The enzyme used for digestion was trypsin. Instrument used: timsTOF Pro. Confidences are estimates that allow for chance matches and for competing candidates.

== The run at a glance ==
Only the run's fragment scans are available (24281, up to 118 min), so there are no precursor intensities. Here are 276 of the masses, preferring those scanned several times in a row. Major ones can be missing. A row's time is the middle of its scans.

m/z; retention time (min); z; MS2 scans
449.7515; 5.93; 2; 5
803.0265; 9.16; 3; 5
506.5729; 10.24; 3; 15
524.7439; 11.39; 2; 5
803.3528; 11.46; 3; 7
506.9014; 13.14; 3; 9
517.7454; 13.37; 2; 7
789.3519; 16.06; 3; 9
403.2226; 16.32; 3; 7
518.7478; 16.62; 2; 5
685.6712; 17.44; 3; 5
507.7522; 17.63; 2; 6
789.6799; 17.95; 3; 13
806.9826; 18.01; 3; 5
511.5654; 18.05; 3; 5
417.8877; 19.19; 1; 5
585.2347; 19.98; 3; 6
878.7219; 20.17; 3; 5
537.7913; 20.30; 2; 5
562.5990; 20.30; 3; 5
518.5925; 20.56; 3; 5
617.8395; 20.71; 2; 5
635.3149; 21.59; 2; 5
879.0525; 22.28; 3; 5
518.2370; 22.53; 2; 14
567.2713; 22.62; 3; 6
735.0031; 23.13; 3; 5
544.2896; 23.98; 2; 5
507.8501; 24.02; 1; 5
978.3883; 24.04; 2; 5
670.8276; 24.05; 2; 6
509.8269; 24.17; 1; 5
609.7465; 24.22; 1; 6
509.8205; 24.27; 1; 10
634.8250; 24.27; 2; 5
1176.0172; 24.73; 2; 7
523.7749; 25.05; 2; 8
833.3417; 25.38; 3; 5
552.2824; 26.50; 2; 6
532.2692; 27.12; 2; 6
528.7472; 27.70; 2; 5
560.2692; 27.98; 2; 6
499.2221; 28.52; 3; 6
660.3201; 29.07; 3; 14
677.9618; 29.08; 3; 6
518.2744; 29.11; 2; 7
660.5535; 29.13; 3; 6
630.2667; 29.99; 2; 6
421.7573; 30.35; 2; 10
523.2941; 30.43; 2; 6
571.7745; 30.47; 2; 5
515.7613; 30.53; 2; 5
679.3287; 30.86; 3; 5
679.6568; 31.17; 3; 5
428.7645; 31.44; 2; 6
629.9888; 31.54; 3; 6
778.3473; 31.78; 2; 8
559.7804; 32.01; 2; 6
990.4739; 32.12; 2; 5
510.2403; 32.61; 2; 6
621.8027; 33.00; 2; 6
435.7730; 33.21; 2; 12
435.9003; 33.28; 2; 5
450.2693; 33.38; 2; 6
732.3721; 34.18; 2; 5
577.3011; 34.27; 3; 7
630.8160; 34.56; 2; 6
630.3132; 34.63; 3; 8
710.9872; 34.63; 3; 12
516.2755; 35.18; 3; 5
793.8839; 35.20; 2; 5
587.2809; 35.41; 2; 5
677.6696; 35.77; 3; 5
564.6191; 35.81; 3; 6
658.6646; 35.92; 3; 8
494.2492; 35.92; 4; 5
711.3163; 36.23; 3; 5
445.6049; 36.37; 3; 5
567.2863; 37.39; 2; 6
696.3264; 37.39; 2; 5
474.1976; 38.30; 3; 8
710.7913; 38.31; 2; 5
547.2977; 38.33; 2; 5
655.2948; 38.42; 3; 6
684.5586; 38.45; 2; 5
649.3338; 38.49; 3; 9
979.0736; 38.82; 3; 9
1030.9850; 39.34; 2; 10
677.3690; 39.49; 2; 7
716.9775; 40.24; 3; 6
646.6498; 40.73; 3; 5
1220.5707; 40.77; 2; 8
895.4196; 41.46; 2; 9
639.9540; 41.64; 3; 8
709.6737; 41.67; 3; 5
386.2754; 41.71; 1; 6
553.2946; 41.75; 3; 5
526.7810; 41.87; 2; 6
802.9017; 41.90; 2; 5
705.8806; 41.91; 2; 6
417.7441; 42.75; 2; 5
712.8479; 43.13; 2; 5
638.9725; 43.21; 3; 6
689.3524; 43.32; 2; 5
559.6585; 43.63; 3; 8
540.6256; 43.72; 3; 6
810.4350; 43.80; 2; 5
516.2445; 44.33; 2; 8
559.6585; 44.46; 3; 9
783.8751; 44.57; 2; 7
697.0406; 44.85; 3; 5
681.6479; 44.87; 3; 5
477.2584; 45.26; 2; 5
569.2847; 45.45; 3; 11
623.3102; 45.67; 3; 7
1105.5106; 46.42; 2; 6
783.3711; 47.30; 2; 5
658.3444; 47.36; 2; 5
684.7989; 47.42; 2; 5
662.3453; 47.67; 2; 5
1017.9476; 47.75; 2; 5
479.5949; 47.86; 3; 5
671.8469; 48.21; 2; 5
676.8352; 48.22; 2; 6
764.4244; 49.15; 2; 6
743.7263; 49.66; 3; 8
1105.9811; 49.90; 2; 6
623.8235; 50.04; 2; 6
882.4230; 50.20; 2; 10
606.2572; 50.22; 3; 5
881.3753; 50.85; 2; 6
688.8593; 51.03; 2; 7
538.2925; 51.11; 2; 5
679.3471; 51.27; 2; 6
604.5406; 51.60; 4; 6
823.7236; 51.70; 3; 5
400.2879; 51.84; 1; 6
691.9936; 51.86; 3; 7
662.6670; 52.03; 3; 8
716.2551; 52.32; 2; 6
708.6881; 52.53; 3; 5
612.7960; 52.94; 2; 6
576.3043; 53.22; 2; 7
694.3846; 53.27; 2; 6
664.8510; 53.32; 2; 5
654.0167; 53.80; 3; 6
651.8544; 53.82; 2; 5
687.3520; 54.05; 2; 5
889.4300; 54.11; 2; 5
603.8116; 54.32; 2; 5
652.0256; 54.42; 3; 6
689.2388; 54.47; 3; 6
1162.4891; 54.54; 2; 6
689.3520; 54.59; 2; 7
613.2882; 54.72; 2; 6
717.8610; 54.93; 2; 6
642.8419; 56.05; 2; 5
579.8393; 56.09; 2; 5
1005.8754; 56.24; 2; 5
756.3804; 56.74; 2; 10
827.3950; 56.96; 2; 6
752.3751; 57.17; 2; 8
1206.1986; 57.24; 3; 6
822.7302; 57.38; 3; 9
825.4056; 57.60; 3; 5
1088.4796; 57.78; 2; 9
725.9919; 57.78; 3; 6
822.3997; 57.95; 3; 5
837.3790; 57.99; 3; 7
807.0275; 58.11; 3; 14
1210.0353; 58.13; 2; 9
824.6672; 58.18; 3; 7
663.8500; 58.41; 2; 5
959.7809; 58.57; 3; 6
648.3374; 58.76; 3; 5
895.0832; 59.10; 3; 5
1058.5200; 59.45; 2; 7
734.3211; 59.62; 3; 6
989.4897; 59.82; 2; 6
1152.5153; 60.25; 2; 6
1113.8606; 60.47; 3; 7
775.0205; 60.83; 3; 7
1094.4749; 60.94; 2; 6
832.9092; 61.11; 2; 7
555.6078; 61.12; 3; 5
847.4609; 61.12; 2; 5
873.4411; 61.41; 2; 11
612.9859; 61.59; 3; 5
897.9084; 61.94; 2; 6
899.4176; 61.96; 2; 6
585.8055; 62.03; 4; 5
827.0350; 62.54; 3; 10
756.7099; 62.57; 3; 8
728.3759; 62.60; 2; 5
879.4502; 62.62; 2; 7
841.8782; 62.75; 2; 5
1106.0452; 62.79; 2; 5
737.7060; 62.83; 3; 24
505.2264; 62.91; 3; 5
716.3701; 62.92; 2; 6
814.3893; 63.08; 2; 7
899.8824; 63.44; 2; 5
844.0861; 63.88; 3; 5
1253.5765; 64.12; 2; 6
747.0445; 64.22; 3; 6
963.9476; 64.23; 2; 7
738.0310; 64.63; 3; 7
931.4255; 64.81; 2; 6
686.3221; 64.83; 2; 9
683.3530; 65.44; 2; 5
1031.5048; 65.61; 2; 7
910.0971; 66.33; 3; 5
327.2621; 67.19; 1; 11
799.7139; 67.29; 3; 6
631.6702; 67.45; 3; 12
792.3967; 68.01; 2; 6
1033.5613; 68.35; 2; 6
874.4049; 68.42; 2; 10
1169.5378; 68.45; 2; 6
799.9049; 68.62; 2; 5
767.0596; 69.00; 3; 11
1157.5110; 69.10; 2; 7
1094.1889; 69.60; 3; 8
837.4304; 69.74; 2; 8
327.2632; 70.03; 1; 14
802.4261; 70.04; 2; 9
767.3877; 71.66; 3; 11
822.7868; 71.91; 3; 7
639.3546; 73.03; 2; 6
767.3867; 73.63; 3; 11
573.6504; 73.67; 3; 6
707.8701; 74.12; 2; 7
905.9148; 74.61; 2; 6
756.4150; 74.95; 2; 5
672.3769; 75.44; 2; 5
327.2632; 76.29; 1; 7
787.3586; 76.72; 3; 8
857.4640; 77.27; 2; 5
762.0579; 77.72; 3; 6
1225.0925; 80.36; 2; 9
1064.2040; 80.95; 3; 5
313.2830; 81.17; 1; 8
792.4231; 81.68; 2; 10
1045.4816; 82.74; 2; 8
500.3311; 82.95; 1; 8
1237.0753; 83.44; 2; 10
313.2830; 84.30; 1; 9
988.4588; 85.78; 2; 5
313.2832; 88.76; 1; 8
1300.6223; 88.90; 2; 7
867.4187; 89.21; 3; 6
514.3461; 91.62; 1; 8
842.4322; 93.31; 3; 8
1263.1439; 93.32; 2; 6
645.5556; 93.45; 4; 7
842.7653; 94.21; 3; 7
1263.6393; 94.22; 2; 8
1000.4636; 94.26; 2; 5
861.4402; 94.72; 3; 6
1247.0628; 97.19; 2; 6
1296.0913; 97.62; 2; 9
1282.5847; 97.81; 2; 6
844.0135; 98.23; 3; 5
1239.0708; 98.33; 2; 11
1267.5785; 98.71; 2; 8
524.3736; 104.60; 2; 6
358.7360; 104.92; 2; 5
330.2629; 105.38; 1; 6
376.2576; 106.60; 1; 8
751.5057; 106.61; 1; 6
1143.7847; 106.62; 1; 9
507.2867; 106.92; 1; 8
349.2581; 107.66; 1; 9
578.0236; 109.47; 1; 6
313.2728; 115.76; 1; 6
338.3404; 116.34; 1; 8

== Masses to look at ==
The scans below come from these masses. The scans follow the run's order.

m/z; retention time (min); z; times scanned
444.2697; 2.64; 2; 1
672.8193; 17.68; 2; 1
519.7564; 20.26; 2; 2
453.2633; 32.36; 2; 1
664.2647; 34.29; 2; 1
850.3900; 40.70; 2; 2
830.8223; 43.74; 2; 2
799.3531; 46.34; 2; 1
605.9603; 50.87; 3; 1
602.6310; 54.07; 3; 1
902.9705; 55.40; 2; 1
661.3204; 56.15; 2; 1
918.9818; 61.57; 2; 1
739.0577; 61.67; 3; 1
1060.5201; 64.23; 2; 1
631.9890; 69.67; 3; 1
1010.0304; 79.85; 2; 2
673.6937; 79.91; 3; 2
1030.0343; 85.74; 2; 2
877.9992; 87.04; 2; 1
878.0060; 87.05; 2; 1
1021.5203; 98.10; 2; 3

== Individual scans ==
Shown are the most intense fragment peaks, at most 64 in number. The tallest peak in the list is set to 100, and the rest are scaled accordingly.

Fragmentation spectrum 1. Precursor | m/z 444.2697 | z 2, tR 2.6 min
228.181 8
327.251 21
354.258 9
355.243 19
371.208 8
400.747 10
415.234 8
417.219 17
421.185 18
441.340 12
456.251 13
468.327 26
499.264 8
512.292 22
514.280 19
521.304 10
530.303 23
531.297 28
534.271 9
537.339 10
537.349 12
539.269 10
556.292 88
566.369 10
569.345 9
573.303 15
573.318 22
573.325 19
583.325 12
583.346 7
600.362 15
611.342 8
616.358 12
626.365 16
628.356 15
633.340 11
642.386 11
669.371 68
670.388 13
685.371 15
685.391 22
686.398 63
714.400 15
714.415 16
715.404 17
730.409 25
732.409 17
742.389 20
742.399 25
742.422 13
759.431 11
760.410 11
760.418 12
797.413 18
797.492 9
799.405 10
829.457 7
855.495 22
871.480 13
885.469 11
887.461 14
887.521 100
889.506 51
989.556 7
Peak assignments: no assignments
Sequence: unidentified

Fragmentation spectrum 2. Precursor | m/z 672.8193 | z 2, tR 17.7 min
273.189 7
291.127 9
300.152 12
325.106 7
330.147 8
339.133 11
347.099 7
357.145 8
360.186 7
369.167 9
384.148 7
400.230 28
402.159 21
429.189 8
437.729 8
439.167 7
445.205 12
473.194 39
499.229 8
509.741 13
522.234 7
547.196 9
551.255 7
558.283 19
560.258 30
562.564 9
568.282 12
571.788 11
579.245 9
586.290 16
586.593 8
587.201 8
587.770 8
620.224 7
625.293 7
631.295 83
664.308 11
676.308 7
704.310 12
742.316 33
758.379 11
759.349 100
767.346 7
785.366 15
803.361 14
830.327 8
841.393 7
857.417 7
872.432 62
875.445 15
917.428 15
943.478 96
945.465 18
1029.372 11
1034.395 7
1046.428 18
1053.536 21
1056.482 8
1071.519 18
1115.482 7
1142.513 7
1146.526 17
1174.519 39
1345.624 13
Peak assignments:
759.35: y6
943.48: y8
631.30: y5
872.43: y7
473.19: b5
742.32: y6-NH3
560.26: y4
400.23: y3
402.16: b4
558.28: a6
1071.52: y9
586.29: b6
785.37: b8
445.21: a5
568.28: b6-H2O
571.79: y10²⁺
664.31: parent-NH3²⁺
384.15: b4-H2O
Sequence: SDAQALQAC[+57.0215]PQR
Confidence: very high, 99%

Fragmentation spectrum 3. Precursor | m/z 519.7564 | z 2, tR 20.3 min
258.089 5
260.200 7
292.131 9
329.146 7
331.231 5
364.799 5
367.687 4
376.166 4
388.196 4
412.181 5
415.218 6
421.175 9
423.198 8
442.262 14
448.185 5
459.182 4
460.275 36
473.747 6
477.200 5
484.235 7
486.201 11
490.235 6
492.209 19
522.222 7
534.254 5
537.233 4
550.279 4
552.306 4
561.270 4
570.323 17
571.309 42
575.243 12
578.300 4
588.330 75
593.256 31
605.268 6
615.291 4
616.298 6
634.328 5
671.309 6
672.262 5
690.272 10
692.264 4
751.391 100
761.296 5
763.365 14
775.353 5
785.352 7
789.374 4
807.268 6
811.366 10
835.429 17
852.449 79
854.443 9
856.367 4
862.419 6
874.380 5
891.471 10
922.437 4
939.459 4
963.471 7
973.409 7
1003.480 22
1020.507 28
Peak assignments:
751.39: y6
852.45: y7
588.33: y5
571.31: y5-NH3
460.28: y4
492.21: int(YQEA)
835.43: y7-NH3
570.32: y5-H2O
442.26: y4-H2O
690.27: b6-H2O
963.47: y8-H2O
260.20: y2
329.15: int(QEA)
331.23: y3
874.38: b8-H2O
761.30: b7-H2O
367.69: y6-NH3²⁺
Sequence: GETYQEALK
Confidence: very high, 99%

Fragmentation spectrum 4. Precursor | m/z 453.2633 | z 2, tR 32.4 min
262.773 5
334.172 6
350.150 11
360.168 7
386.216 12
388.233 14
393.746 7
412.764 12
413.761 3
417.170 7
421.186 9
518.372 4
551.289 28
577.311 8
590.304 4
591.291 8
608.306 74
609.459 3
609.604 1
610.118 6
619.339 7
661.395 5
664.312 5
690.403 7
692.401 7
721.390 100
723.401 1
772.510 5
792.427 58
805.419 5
Peak assignments:
721.39: y7
608.31: y6
792.43: y8
591.29: y6-NH3
590.30: y6-H2O
Sequence: LALKSMVSG
Confidence: low, 40%
Not ruled out: other (low, 60%)

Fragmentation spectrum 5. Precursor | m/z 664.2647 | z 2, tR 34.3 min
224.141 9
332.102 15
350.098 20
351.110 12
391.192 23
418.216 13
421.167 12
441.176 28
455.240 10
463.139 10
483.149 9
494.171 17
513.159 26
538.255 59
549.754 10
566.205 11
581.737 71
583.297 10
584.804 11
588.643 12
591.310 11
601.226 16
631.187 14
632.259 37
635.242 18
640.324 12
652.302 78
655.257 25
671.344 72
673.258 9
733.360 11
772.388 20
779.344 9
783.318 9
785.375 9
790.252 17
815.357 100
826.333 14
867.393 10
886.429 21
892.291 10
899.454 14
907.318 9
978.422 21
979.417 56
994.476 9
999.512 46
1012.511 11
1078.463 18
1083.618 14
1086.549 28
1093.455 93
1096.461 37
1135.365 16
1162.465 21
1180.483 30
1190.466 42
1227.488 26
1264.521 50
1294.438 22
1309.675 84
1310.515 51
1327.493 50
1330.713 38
Peak assignments:
815.36: y6
1093.46: y8
652.30: y5
581.74: y9-H2O²⁺
538.26: y4
632.26: parent-CH4SO²⁺
1180.48: y9
441.18: int(YYN)
513.16: b4
655.26: parent-H2O²⁺
391.19: y3
978.42: y7
1162.47: y9-H2O
350.10: b3
790.25: b6
Sequence: M[+15.9949]SDYYNFSER
Confidence: very high, 99%

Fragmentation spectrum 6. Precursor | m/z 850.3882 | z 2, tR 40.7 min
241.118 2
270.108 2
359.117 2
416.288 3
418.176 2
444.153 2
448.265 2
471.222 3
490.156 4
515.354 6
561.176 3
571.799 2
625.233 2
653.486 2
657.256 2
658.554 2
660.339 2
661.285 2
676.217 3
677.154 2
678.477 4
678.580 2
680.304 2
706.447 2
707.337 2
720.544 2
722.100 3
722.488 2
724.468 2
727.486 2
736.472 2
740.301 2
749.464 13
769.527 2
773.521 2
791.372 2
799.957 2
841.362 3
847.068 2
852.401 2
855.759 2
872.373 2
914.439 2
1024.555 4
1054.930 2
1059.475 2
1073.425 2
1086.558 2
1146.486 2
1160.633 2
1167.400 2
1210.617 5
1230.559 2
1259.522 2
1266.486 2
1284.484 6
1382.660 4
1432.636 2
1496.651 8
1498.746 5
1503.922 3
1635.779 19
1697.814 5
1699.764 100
Peak assignments:
1699.76: parent
749.46: y7
1496.65: b14
1284.48: b12
515.35: y5
1210.62: y11
1024.56: y9
1382.66: y13
490.16: b5
416.29: y4
676.22: b7
1167.40: b11-H2O
1432.64: b14-CH4SO
1266.49: b12-H2O
740.30: b14-NH3²⁺
359.12: int(GDAD)
Sequence: YN[-17.0265]GGDADM[+15.9949]QPHVLVGK
Confidence: low, 40%
Not ruled out: other (low, 60%)

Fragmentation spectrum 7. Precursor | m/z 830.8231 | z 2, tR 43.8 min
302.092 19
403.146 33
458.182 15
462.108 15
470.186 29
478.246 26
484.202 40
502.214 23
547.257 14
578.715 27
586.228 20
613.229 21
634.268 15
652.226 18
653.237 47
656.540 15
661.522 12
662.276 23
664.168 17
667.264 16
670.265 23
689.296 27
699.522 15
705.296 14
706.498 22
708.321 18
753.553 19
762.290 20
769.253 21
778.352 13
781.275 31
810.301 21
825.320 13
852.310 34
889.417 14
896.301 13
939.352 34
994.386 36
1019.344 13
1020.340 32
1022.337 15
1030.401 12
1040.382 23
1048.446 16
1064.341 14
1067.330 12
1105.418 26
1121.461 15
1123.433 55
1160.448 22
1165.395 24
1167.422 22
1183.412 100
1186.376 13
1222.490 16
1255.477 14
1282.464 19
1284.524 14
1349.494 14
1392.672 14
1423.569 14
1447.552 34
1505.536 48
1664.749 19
Peak assignments:
1183.41: b11
484.20: b5-H2O
403.15: b4
1020.34: b10
478.25: y5
1165.40: b11-H2O
502.21: b5
670.27: b7-H2O
613.23: b6-H2O
1282.46: b12
302.09: b3
1030.40: y10
Sequence: DDATVEGC[+57.0215]DGYVASTT
Confidence: moderate, 80%
Not ruled out: other (very low, 20%)

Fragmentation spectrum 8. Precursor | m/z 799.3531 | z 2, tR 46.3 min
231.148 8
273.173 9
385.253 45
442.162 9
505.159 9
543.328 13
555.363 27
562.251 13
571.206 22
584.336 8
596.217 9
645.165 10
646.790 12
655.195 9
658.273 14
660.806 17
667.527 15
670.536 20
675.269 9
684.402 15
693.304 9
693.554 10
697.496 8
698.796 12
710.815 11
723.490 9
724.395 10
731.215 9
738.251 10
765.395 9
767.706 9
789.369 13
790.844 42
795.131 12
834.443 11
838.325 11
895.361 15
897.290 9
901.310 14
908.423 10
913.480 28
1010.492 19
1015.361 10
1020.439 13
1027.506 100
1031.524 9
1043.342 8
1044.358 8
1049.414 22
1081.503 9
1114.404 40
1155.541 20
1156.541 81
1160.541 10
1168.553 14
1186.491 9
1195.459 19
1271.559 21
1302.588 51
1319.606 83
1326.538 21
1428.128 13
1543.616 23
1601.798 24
Peak assignments:
1027.51: y9
1319.61: y11
1156.54: y10
1302.59: y11-NH3
385.25: y3
790.84: parent-NH3²⁺
1114.40: b9
913.48: y8
555.36: y5
571.21: b4
1326.54: b11
1195.46: b10-H2O
1010.49: y9-NH3
684.40: y6
1015.36: a8
442.16: b3
897.29: b7-NH3
1043.34: b8
Sequence: DYYENDNEAVLPR
Confidence: very high, 99%

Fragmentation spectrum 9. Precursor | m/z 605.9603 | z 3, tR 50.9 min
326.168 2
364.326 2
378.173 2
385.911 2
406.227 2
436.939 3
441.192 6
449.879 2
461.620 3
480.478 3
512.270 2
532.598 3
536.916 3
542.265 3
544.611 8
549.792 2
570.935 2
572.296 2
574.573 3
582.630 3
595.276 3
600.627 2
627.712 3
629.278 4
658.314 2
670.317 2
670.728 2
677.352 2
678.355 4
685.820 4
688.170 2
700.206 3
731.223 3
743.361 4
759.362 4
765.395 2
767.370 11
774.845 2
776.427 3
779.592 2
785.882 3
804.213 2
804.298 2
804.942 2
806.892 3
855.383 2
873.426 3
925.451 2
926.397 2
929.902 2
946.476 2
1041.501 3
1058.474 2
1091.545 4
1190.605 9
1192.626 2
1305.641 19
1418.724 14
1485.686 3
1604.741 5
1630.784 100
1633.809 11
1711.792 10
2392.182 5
Peak assignments:
1630.78: y14
1305.64: y11
1418.72: y12
767.37: y13²⁺
1190.61: y10
441.19: int(PDID)
1091.55: y9
776.43: y7
806.89: y14-H2O²⁺
406.23: y4
326.17: int(PDI)
677.35: y6
Sequence: ANPDIDVEWVRDGTTK
Confidence: very high, 99%

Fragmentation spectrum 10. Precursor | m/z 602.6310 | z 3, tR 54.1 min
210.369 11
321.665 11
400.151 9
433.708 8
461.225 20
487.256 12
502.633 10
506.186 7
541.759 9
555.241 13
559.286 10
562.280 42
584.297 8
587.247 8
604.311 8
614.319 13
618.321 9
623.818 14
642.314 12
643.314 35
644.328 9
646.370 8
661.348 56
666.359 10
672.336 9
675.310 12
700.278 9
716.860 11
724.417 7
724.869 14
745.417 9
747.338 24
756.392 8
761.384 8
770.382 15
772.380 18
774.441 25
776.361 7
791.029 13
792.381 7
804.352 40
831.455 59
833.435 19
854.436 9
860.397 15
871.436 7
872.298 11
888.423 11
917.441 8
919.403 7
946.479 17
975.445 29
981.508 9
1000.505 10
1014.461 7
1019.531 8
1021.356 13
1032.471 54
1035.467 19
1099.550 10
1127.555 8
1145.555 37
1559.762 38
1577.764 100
Peak assignments:
1577.76: y14
831.46: y8
661.35: y6
1032.47: b9
562.28: y5
1559.76: y14-H2O
1145.56: b10
975.45: b8
774.44: y7
461.23: y4
946.48: y9
724.87: y13²⁺
614.32: a5
642.31: b5
321.67: b5²⁺
1000.51: y10-NH3
644.33: y6-NH3
1127.56: b10-H2O
1014.46: b9-H2O
Sequence: DIERQFADGLVTQGEK
Confidence: very high, 99%

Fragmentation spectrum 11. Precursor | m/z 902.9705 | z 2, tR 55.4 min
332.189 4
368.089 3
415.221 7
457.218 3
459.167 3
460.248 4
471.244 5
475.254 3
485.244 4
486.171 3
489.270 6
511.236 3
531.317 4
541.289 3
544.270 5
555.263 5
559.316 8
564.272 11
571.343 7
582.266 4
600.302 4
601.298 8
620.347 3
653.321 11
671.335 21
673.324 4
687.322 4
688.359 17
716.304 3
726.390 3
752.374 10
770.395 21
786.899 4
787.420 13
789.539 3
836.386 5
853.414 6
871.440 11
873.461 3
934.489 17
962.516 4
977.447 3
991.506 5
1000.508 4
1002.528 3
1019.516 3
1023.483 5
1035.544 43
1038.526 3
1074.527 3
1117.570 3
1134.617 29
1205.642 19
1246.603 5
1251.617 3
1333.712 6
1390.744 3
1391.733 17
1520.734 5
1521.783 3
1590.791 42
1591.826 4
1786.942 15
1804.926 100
Peak assignments:
1804.93: parent
1035.54: y9
1590.79: y15
1134.62: y10
770.40: b8
671.34: b7
1205.64: y11
688.36: y6
934.49: y8
787.42: y7
653.32: b7-H2O
871.44: b9
752.37: b8-H2O
559.32: y5
415.22: b4
1333.71: y12
1246.60: b12
786.90: y15-H2O²⁺
460.25: y4
1000.51: b10-H2O
332.19: y3
600.30: b6
1390.74: y13
1117.57: b11
475.25: int(FVEV)
Sequence: TLAEGQAVTFVEVQGQK
Confidence: very high, 99%

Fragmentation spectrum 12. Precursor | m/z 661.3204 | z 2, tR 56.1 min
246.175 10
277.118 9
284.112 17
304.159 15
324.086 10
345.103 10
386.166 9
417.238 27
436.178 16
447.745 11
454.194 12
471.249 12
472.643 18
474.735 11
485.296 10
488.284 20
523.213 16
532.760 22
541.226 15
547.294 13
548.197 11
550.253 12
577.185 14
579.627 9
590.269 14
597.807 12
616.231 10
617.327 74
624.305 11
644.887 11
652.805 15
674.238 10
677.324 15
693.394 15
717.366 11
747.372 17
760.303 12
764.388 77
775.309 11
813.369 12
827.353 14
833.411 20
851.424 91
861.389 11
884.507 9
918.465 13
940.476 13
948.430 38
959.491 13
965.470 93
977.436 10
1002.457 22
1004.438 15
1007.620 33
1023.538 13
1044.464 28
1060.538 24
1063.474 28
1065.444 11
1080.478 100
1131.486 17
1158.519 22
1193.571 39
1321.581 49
Peak assignments:
1080.48: y9
965.47: y8
851.42: y7
764.39: y6
617.33: y5
1193.57: y10
948.43: y8-NH3
1063.47: y9-NH3
417.24: y3
488.28: y4
833.41: y7-H2O
747.37: y6-NH3
304.16: y2
652.81: parent-NH3²⁺
541.23: b6-NH3
471.25: y4-NH3
454.19: b5-NH3
624.31: y11-NH3²⁺
277.12: int(FE)
Sequence: GALDNSFEALER
Confidence: very high, 99%

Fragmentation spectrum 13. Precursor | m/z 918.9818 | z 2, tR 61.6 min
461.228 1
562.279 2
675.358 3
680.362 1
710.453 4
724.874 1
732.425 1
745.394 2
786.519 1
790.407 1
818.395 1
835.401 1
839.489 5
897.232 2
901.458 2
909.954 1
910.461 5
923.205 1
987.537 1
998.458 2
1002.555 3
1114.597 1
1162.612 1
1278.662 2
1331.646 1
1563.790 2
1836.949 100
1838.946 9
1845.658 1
Peak assignments:
1836.95: parent
910.46: parent-NH3²⁺
839.49: b7
710.45: b6
675.36: y6
1002.56: b8
998.46: y8
562.28: y5
1162.61: b9
835.40: y7
909.95: parent-H2O²⁺
680.36: b11-NH3²⁺
461.23: y4
Sequence: VLRDLIEYC[+57.0215]LTEGQK
Confidence: high, 90%

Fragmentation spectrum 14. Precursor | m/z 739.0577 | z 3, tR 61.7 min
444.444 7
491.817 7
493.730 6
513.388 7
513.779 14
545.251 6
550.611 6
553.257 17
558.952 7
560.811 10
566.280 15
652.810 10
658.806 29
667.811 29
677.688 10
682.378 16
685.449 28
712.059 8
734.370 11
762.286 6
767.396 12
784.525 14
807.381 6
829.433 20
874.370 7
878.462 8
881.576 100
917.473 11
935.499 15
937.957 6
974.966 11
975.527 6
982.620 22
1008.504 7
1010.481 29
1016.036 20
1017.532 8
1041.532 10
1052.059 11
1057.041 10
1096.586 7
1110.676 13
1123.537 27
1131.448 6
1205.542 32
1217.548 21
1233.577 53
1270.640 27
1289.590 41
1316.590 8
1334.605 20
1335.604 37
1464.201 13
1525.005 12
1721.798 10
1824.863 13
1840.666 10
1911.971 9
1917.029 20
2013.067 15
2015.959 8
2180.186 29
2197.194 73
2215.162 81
Peak assignments:
881.58: y9
1233.58: b10
658.81: b11-H2O²⁺
667.81: b11²⁺
685.45: y7
982.62: y10
1917.03: y17
1334.61: b11
829.43: b7
1016.04: y18²⁺
553.26: b9²⁺
2013.07: y18-H2O
784.53: y8
1110.68: y11
767.40: y14²⁺
677.69: y18³⁺
1316.59: b11-H2O
491.82: y10²⁺
Sequence: LANQRVM[+15.9949]M[+15.9949]EQTPVGALALLK
Confidence: high, 90%

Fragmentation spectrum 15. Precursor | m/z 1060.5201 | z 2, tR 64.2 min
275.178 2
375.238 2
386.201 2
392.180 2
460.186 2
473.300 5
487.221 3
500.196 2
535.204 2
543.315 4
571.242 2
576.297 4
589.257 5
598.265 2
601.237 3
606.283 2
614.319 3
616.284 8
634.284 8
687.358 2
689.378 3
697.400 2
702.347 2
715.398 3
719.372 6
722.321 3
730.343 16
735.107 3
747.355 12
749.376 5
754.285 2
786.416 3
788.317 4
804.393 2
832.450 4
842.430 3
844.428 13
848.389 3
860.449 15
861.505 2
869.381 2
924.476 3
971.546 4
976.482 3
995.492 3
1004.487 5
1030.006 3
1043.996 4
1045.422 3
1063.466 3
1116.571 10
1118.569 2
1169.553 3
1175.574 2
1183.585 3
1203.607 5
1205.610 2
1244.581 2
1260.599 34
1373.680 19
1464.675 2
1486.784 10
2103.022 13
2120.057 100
Peak assignments:
2120.06: parent
1260.60: y13
1373.68: y14
730.34: b7-NH3
860.45: b8
747.36: b7
1486.78: y15
1116.57: y11
634.28: b6
616.28: b6-H2O
719.37: a7
1203.61: y12
473.30: y4
1004.49: b10
832.45: a8
715.40: y7
924.48: y18²⁺
842.43: b8-H2O
687.36: y14²⁺
606.28: a6
1175.57: b12
Sequence: GNTFDVLIGSGNTEGNAVVQK
Confidence: high, 90%

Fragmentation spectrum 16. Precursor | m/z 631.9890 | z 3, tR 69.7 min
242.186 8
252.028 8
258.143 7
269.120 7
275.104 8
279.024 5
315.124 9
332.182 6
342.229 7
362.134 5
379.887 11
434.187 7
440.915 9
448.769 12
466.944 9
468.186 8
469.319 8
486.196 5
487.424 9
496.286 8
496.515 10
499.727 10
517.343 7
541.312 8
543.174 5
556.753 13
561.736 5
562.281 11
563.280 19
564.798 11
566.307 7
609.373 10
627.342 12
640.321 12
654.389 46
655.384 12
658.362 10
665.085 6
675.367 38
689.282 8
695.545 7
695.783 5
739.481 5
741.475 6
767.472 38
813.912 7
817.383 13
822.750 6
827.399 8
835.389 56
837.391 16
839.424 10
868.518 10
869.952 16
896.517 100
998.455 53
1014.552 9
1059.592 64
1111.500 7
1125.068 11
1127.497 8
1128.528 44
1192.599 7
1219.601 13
Against scan 13, this peptide measures about 57.00 Da heavier. The peaks in common include that scan's y5, y6, y7 and y8. Shifted by that mass: that scan's b9 to 1219.60.
Peak assignments:
896.52: b7
1059.59: b8
835.39: y7
998.46: y8
654.39: b5
767.47: b6
675.37: y6
1219.60: b9
817.38: y7-H2O
448.77: b7²⁺
562.28: y5
499.73: y8²⁺
868.52: a7
541.31: b4
242.19: a2
1127.50: y9
258.14: y2-NH3
739.48: a6
Sequence: [+57.0215]-VLRDLIEYC[+57.0215]LTEGQK
Confidence: low, 55%
Not ruled out: VLRD[+57.0215]LIEYC[+57.0215]LTEGQK (very low, 10%); other (very low, 35%)
The site of the modification is ambiguous.

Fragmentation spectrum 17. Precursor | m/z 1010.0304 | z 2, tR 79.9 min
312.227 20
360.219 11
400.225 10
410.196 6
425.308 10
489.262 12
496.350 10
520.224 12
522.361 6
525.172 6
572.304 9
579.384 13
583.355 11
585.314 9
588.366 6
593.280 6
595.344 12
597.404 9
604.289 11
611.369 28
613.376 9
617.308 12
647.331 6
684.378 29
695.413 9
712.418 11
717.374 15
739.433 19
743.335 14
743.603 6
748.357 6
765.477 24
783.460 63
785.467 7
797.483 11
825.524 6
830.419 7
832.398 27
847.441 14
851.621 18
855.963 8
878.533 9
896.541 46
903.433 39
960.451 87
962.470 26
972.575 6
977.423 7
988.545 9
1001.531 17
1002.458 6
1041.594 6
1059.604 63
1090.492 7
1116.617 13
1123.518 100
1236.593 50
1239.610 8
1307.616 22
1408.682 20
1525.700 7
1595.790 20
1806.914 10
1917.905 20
Peak assignments:
1123.52: y11
960.45: y10
783.46: b8
1059.60: b10
1236.59: y12
896.54: b9
903.43: y9
611.37: b6
832.40: y8
1307.62: y13
312.23: b3
1408.68: y14
1001.53: parent-NH3²⁺
717.37: y7
1116.62: b11
489.26: y5
712.42: b7
604.29: y6
360.22: y4
1806.91: y18
496.35: b5
425.31: b4
878.53: b9-H2O
1041.59: b10-H2O
Sequence: VIVLADTALYGADLDEAAAK
Confidence: very high, 99%

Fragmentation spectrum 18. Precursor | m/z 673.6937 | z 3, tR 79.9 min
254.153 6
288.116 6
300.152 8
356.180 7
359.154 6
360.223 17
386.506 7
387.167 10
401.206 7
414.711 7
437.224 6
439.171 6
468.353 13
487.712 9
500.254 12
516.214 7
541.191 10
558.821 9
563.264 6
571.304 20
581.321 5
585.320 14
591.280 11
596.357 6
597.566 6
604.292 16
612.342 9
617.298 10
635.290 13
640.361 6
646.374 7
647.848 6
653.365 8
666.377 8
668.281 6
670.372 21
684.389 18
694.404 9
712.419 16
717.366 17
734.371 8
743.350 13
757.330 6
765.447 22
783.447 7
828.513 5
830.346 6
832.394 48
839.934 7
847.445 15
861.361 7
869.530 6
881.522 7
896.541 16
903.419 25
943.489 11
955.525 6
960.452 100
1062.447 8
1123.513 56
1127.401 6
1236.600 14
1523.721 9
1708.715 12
The same neutral mass as scan 17, at another charge and at about the same time. Recurring here: scan 17's y4, y6, y7, y8, y9, y10, y11 and y12.
Peak assignments:
960.45: y10
1123.51: y11
832.39: y8
903.42: y9
765.45: b8-H2O
717.37: y7
360.22: y4
896.54: b9
712.42: b7
604.29: y6
1236.60: y12
694.40: b7-H2O
1523.72: y15
300.15: int(LAD)
783.45: b8
288.12: int(ADT)
359.15: int(ADTA)
Sequence: VIVLADTALYGADLDEAAAK
Confidence: high, 90%

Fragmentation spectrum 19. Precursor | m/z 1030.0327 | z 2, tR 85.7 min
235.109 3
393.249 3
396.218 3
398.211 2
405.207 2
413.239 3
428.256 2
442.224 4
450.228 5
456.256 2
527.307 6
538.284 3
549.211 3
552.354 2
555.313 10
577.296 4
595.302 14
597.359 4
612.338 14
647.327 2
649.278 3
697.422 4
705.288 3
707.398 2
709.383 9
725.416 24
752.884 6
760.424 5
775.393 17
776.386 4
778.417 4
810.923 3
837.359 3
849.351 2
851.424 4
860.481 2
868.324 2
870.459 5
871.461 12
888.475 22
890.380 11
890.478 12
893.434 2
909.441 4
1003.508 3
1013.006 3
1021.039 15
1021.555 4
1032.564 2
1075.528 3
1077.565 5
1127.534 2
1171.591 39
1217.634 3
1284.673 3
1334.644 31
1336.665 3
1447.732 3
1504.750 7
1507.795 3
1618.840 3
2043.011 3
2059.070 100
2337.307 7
Peak assignments:
2059.07: parent
1171.59: y11
1334.64: y12
725.42: b7
888.48: b8
775.39: y7
1021.04: parent-H2O²⁺
595.30: b6-NH3
612.34: b6
871.46: b8-NH3
555.31: b5
1504.75: y14
752.88: y14²⁺
450.23: y4
870.46: b8-H2O
697.42: a7
577.30: y11-H2O²⁺
442.22: b4
1447.73: y13
413.24: int(ELGI)
538.28: b5-NH3
1284.67: b12
1003.51: y9
860.48: a8
707.40: b7-H2O
Sequence: QIAELGIYPAIDPLDSTSR
Confidence: high, 90%

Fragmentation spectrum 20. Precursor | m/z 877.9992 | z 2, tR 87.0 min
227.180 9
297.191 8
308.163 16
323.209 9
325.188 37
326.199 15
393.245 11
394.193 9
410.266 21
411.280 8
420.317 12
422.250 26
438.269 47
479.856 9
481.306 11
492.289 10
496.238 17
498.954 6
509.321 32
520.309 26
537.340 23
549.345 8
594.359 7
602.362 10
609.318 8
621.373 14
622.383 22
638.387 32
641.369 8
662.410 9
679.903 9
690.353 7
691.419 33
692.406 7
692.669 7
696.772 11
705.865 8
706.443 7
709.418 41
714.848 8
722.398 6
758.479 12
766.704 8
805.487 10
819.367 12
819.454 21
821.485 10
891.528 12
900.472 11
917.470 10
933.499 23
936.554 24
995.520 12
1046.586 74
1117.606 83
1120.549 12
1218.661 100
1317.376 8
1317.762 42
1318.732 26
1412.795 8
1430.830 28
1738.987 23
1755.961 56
Peak assignments:
1218.66: y11
1117.61: y10
1046.59: y9
438.27: b4
1317.76: y12
709.42: b7
325.19: b3
691.42: b7-H2O
638.39: b6
1430.83: y13
520.31: b5-NH3
936.55: b9
933.50: y8
537.34: b5
819.45: y7
496.24: y4
308.16: b3-NH3
621.37: b6-NH3
805.49: b8-NH3
609.32: y5
297.19: a3
1412.80: y13-H2O
692.41: b7-NH3
722.40: y6
Sequence: NPILVTALNPIIGYEK
Confidence: very high, 99%

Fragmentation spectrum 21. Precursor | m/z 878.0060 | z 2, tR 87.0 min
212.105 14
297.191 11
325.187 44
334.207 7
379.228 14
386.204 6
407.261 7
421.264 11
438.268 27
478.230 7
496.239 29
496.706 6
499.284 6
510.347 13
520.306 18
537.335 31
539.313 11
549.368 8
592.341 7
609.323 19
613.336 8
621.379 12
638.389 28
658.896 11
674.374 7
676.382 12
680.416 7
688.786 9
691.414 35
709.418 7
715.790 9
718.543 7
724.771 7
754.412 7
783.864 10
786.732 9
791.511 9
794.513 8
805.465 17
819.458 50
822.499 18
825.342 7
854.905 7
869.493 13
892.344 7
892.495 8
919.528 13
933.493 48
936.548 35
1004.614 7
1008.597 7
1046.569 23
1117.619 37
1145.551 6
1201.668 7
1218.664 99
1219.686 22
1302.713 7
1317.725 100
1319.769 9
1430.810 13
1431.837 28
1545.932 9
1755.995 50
The same precursor as scan 20 and at about the same time. Recurring here: scan 20's y4, y5, y7, y8, y9, y10, y11 and y13.
Peak assignments:
1317.73: y12
1218.66: y11
819.46: y7
933.49: y8
325.19: b3
1117.62: y10
936.55: b9
691.41: b7-H2O
537.34: b5
496.24: y4
638.39: b6
438.27: b4
1046.57: y9
609.32: y5
520.31: b5-NH3
822.50: b8
805.47: b8-NH3
212.11: b2
1430.81: y13
919.53: b9-NH3
869.49: parent-NH3²⁺
297.19: a3
794.51: a8
1201.67: y11-NH3
478.23: y4-H2O
709.42: b7
Sequence: NPILVTALNPIIGYEK
Confidence: very high, 98%

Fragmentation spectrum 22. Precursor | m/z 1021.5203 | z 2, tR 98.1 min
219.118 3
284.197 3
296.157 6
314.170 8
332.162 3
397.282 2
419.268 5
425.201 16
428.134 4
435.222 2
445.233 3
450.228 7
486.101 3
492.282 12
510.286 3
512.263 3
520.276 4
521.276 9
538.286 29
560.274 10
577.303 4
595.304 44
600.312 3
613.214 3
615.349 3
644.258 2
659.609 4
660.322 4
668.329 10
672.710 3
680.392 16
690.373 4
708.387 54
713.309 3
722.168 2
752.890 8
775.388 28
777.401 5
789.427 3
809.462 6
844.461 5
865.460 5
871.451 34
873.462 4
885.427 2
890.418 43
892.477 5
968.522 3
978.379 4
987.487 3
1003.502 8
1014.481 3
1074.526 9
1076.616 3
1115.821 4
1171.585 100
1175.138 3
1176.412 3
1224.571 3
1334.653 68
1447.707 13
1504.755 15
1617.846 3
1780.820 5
Relative to scan 19, this peptide measures about 17.02 Da lighter. The peaks in common include that scan's y4, y7, y9, y11, y12, y14 and y14²⁺. Moved by the same mass: scan 19's b4 to 425.20, b5 to 538.29, b6 to 595.30, b7 to 708.39, b8 to 871.45.
Peak assignments:
1171.59: y11
1334.65: y12
708.39: b7
595.30: b6
890.42: y8
871.45: b8
538.29: b5
775.39: y7
680.39: a7
425.20: b4
1504.76: y14
1074.53: y10
314.17: int(IAE)
1003.50: y9
752.89: y14²⁺
450.23: y4
296.16: b3
690.37: b7-H2O
577.30: b6-H2O
520.28: b5-H2O
660.32: y6-H2O
284.20: int(LGI)
510.29: a5
1617.85: y15
Sequence: [-17.0265]-QIAELGIYPAIDPLDSTSR
Confidence: very high, 99%

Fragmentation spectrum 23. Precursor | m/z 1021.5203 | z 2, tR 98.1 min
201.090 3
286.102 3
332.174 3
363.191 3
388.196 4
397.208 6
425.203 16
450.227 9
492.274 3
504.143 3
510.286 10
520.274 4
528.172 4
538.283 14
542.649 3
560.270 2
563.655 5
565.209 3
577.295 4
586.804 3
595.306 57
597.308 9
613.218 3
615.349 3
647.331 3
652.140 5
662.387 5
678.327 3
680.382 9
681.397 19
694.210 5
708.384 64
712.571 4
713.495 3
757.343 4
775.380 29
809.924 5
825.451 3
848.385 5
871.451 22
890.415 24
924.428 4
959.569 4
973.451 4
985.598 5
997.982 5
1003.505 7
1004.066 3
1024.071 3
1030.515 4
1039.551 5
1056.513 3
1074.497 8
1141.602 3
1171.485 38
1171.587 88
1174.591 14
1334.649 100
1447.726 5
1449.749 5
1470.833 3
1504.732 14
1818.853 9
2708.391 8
Same precursor as scan 22 and at about the same time. Recurring here: scan 22's b8, y4, y7, y8, y9, y11, y12 and y14.
Peak assignments:
1334.65: y12
1171.59: y11
708.38: b7
595.31: b6
775.38: y7
890.42: y8
871.45: b8
425.20: b4
1504.73: y14
538.28: b5
510.29: a5
450.23: y4
1003.51: y9
397.21: a4
1039.55: b10
1447.73: y13
577.30: b6-H2O
520.27: b5-H2O
678.33: y6
363.19: y3
1056.51: y10-H2O
Sequence: [-17.0265]-QIAELGIYPAIDPLDSTSR
Confidence: very high, 99%

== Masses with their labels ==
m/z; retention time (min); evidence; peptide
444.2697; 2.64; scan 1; not assigned
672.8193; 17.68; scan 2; SDAQALQAC[+57.0215]PQR
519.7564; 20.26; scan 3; GETYQEALK
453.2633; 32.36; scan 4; LALKSMVSG (only a guess)
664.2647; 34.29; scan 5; M[+15.9949]SDYYNFSER
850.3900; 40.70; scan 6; YN[-17.0265]GGDADM[+15.9949]QPHVLVGK (only a guess)
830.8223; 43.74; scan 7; DDATVEGC[+57.0215]DGYVASTT (uncertain)
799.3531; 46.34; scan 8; DYYENDNEAVLPR
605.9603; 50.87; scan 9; ANPDIDVEWVRDGTTK
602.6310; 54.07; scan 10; DIERQFADGLVTQGEK
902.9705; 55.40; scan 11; TLAEGQAVTFVEVQGQK
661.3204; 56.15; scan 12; GALDNSFEALER
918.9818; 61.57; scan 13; VLRDLIEYC[+57.0215]LTEGQK
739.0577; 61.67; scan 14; LANQRVM[+15.9949]M[+15.9949]EQTPVGALALLK
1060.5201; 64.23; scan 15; GNTFDVLIGSGNTEGNAVVQK
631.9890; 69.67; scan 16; [+57.0215]-VLRDLIEYC[+57.0215]LTEGQK (uncertain)
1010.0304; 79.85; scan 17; VIVLADTALYGADLDEAAAK
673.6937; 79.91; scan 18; VIVLADTALYGADLDEAAAK
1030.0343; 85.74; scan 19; QIAELGIYPAIDPLDSTSR
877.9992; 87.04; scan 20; NPILVTALNPIIGYEK
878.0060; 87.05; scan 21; NPILVTALNPIIGYEK
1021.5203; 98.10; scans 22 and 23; [-17.0265]-QIAELGIYPAIDPLDSTSR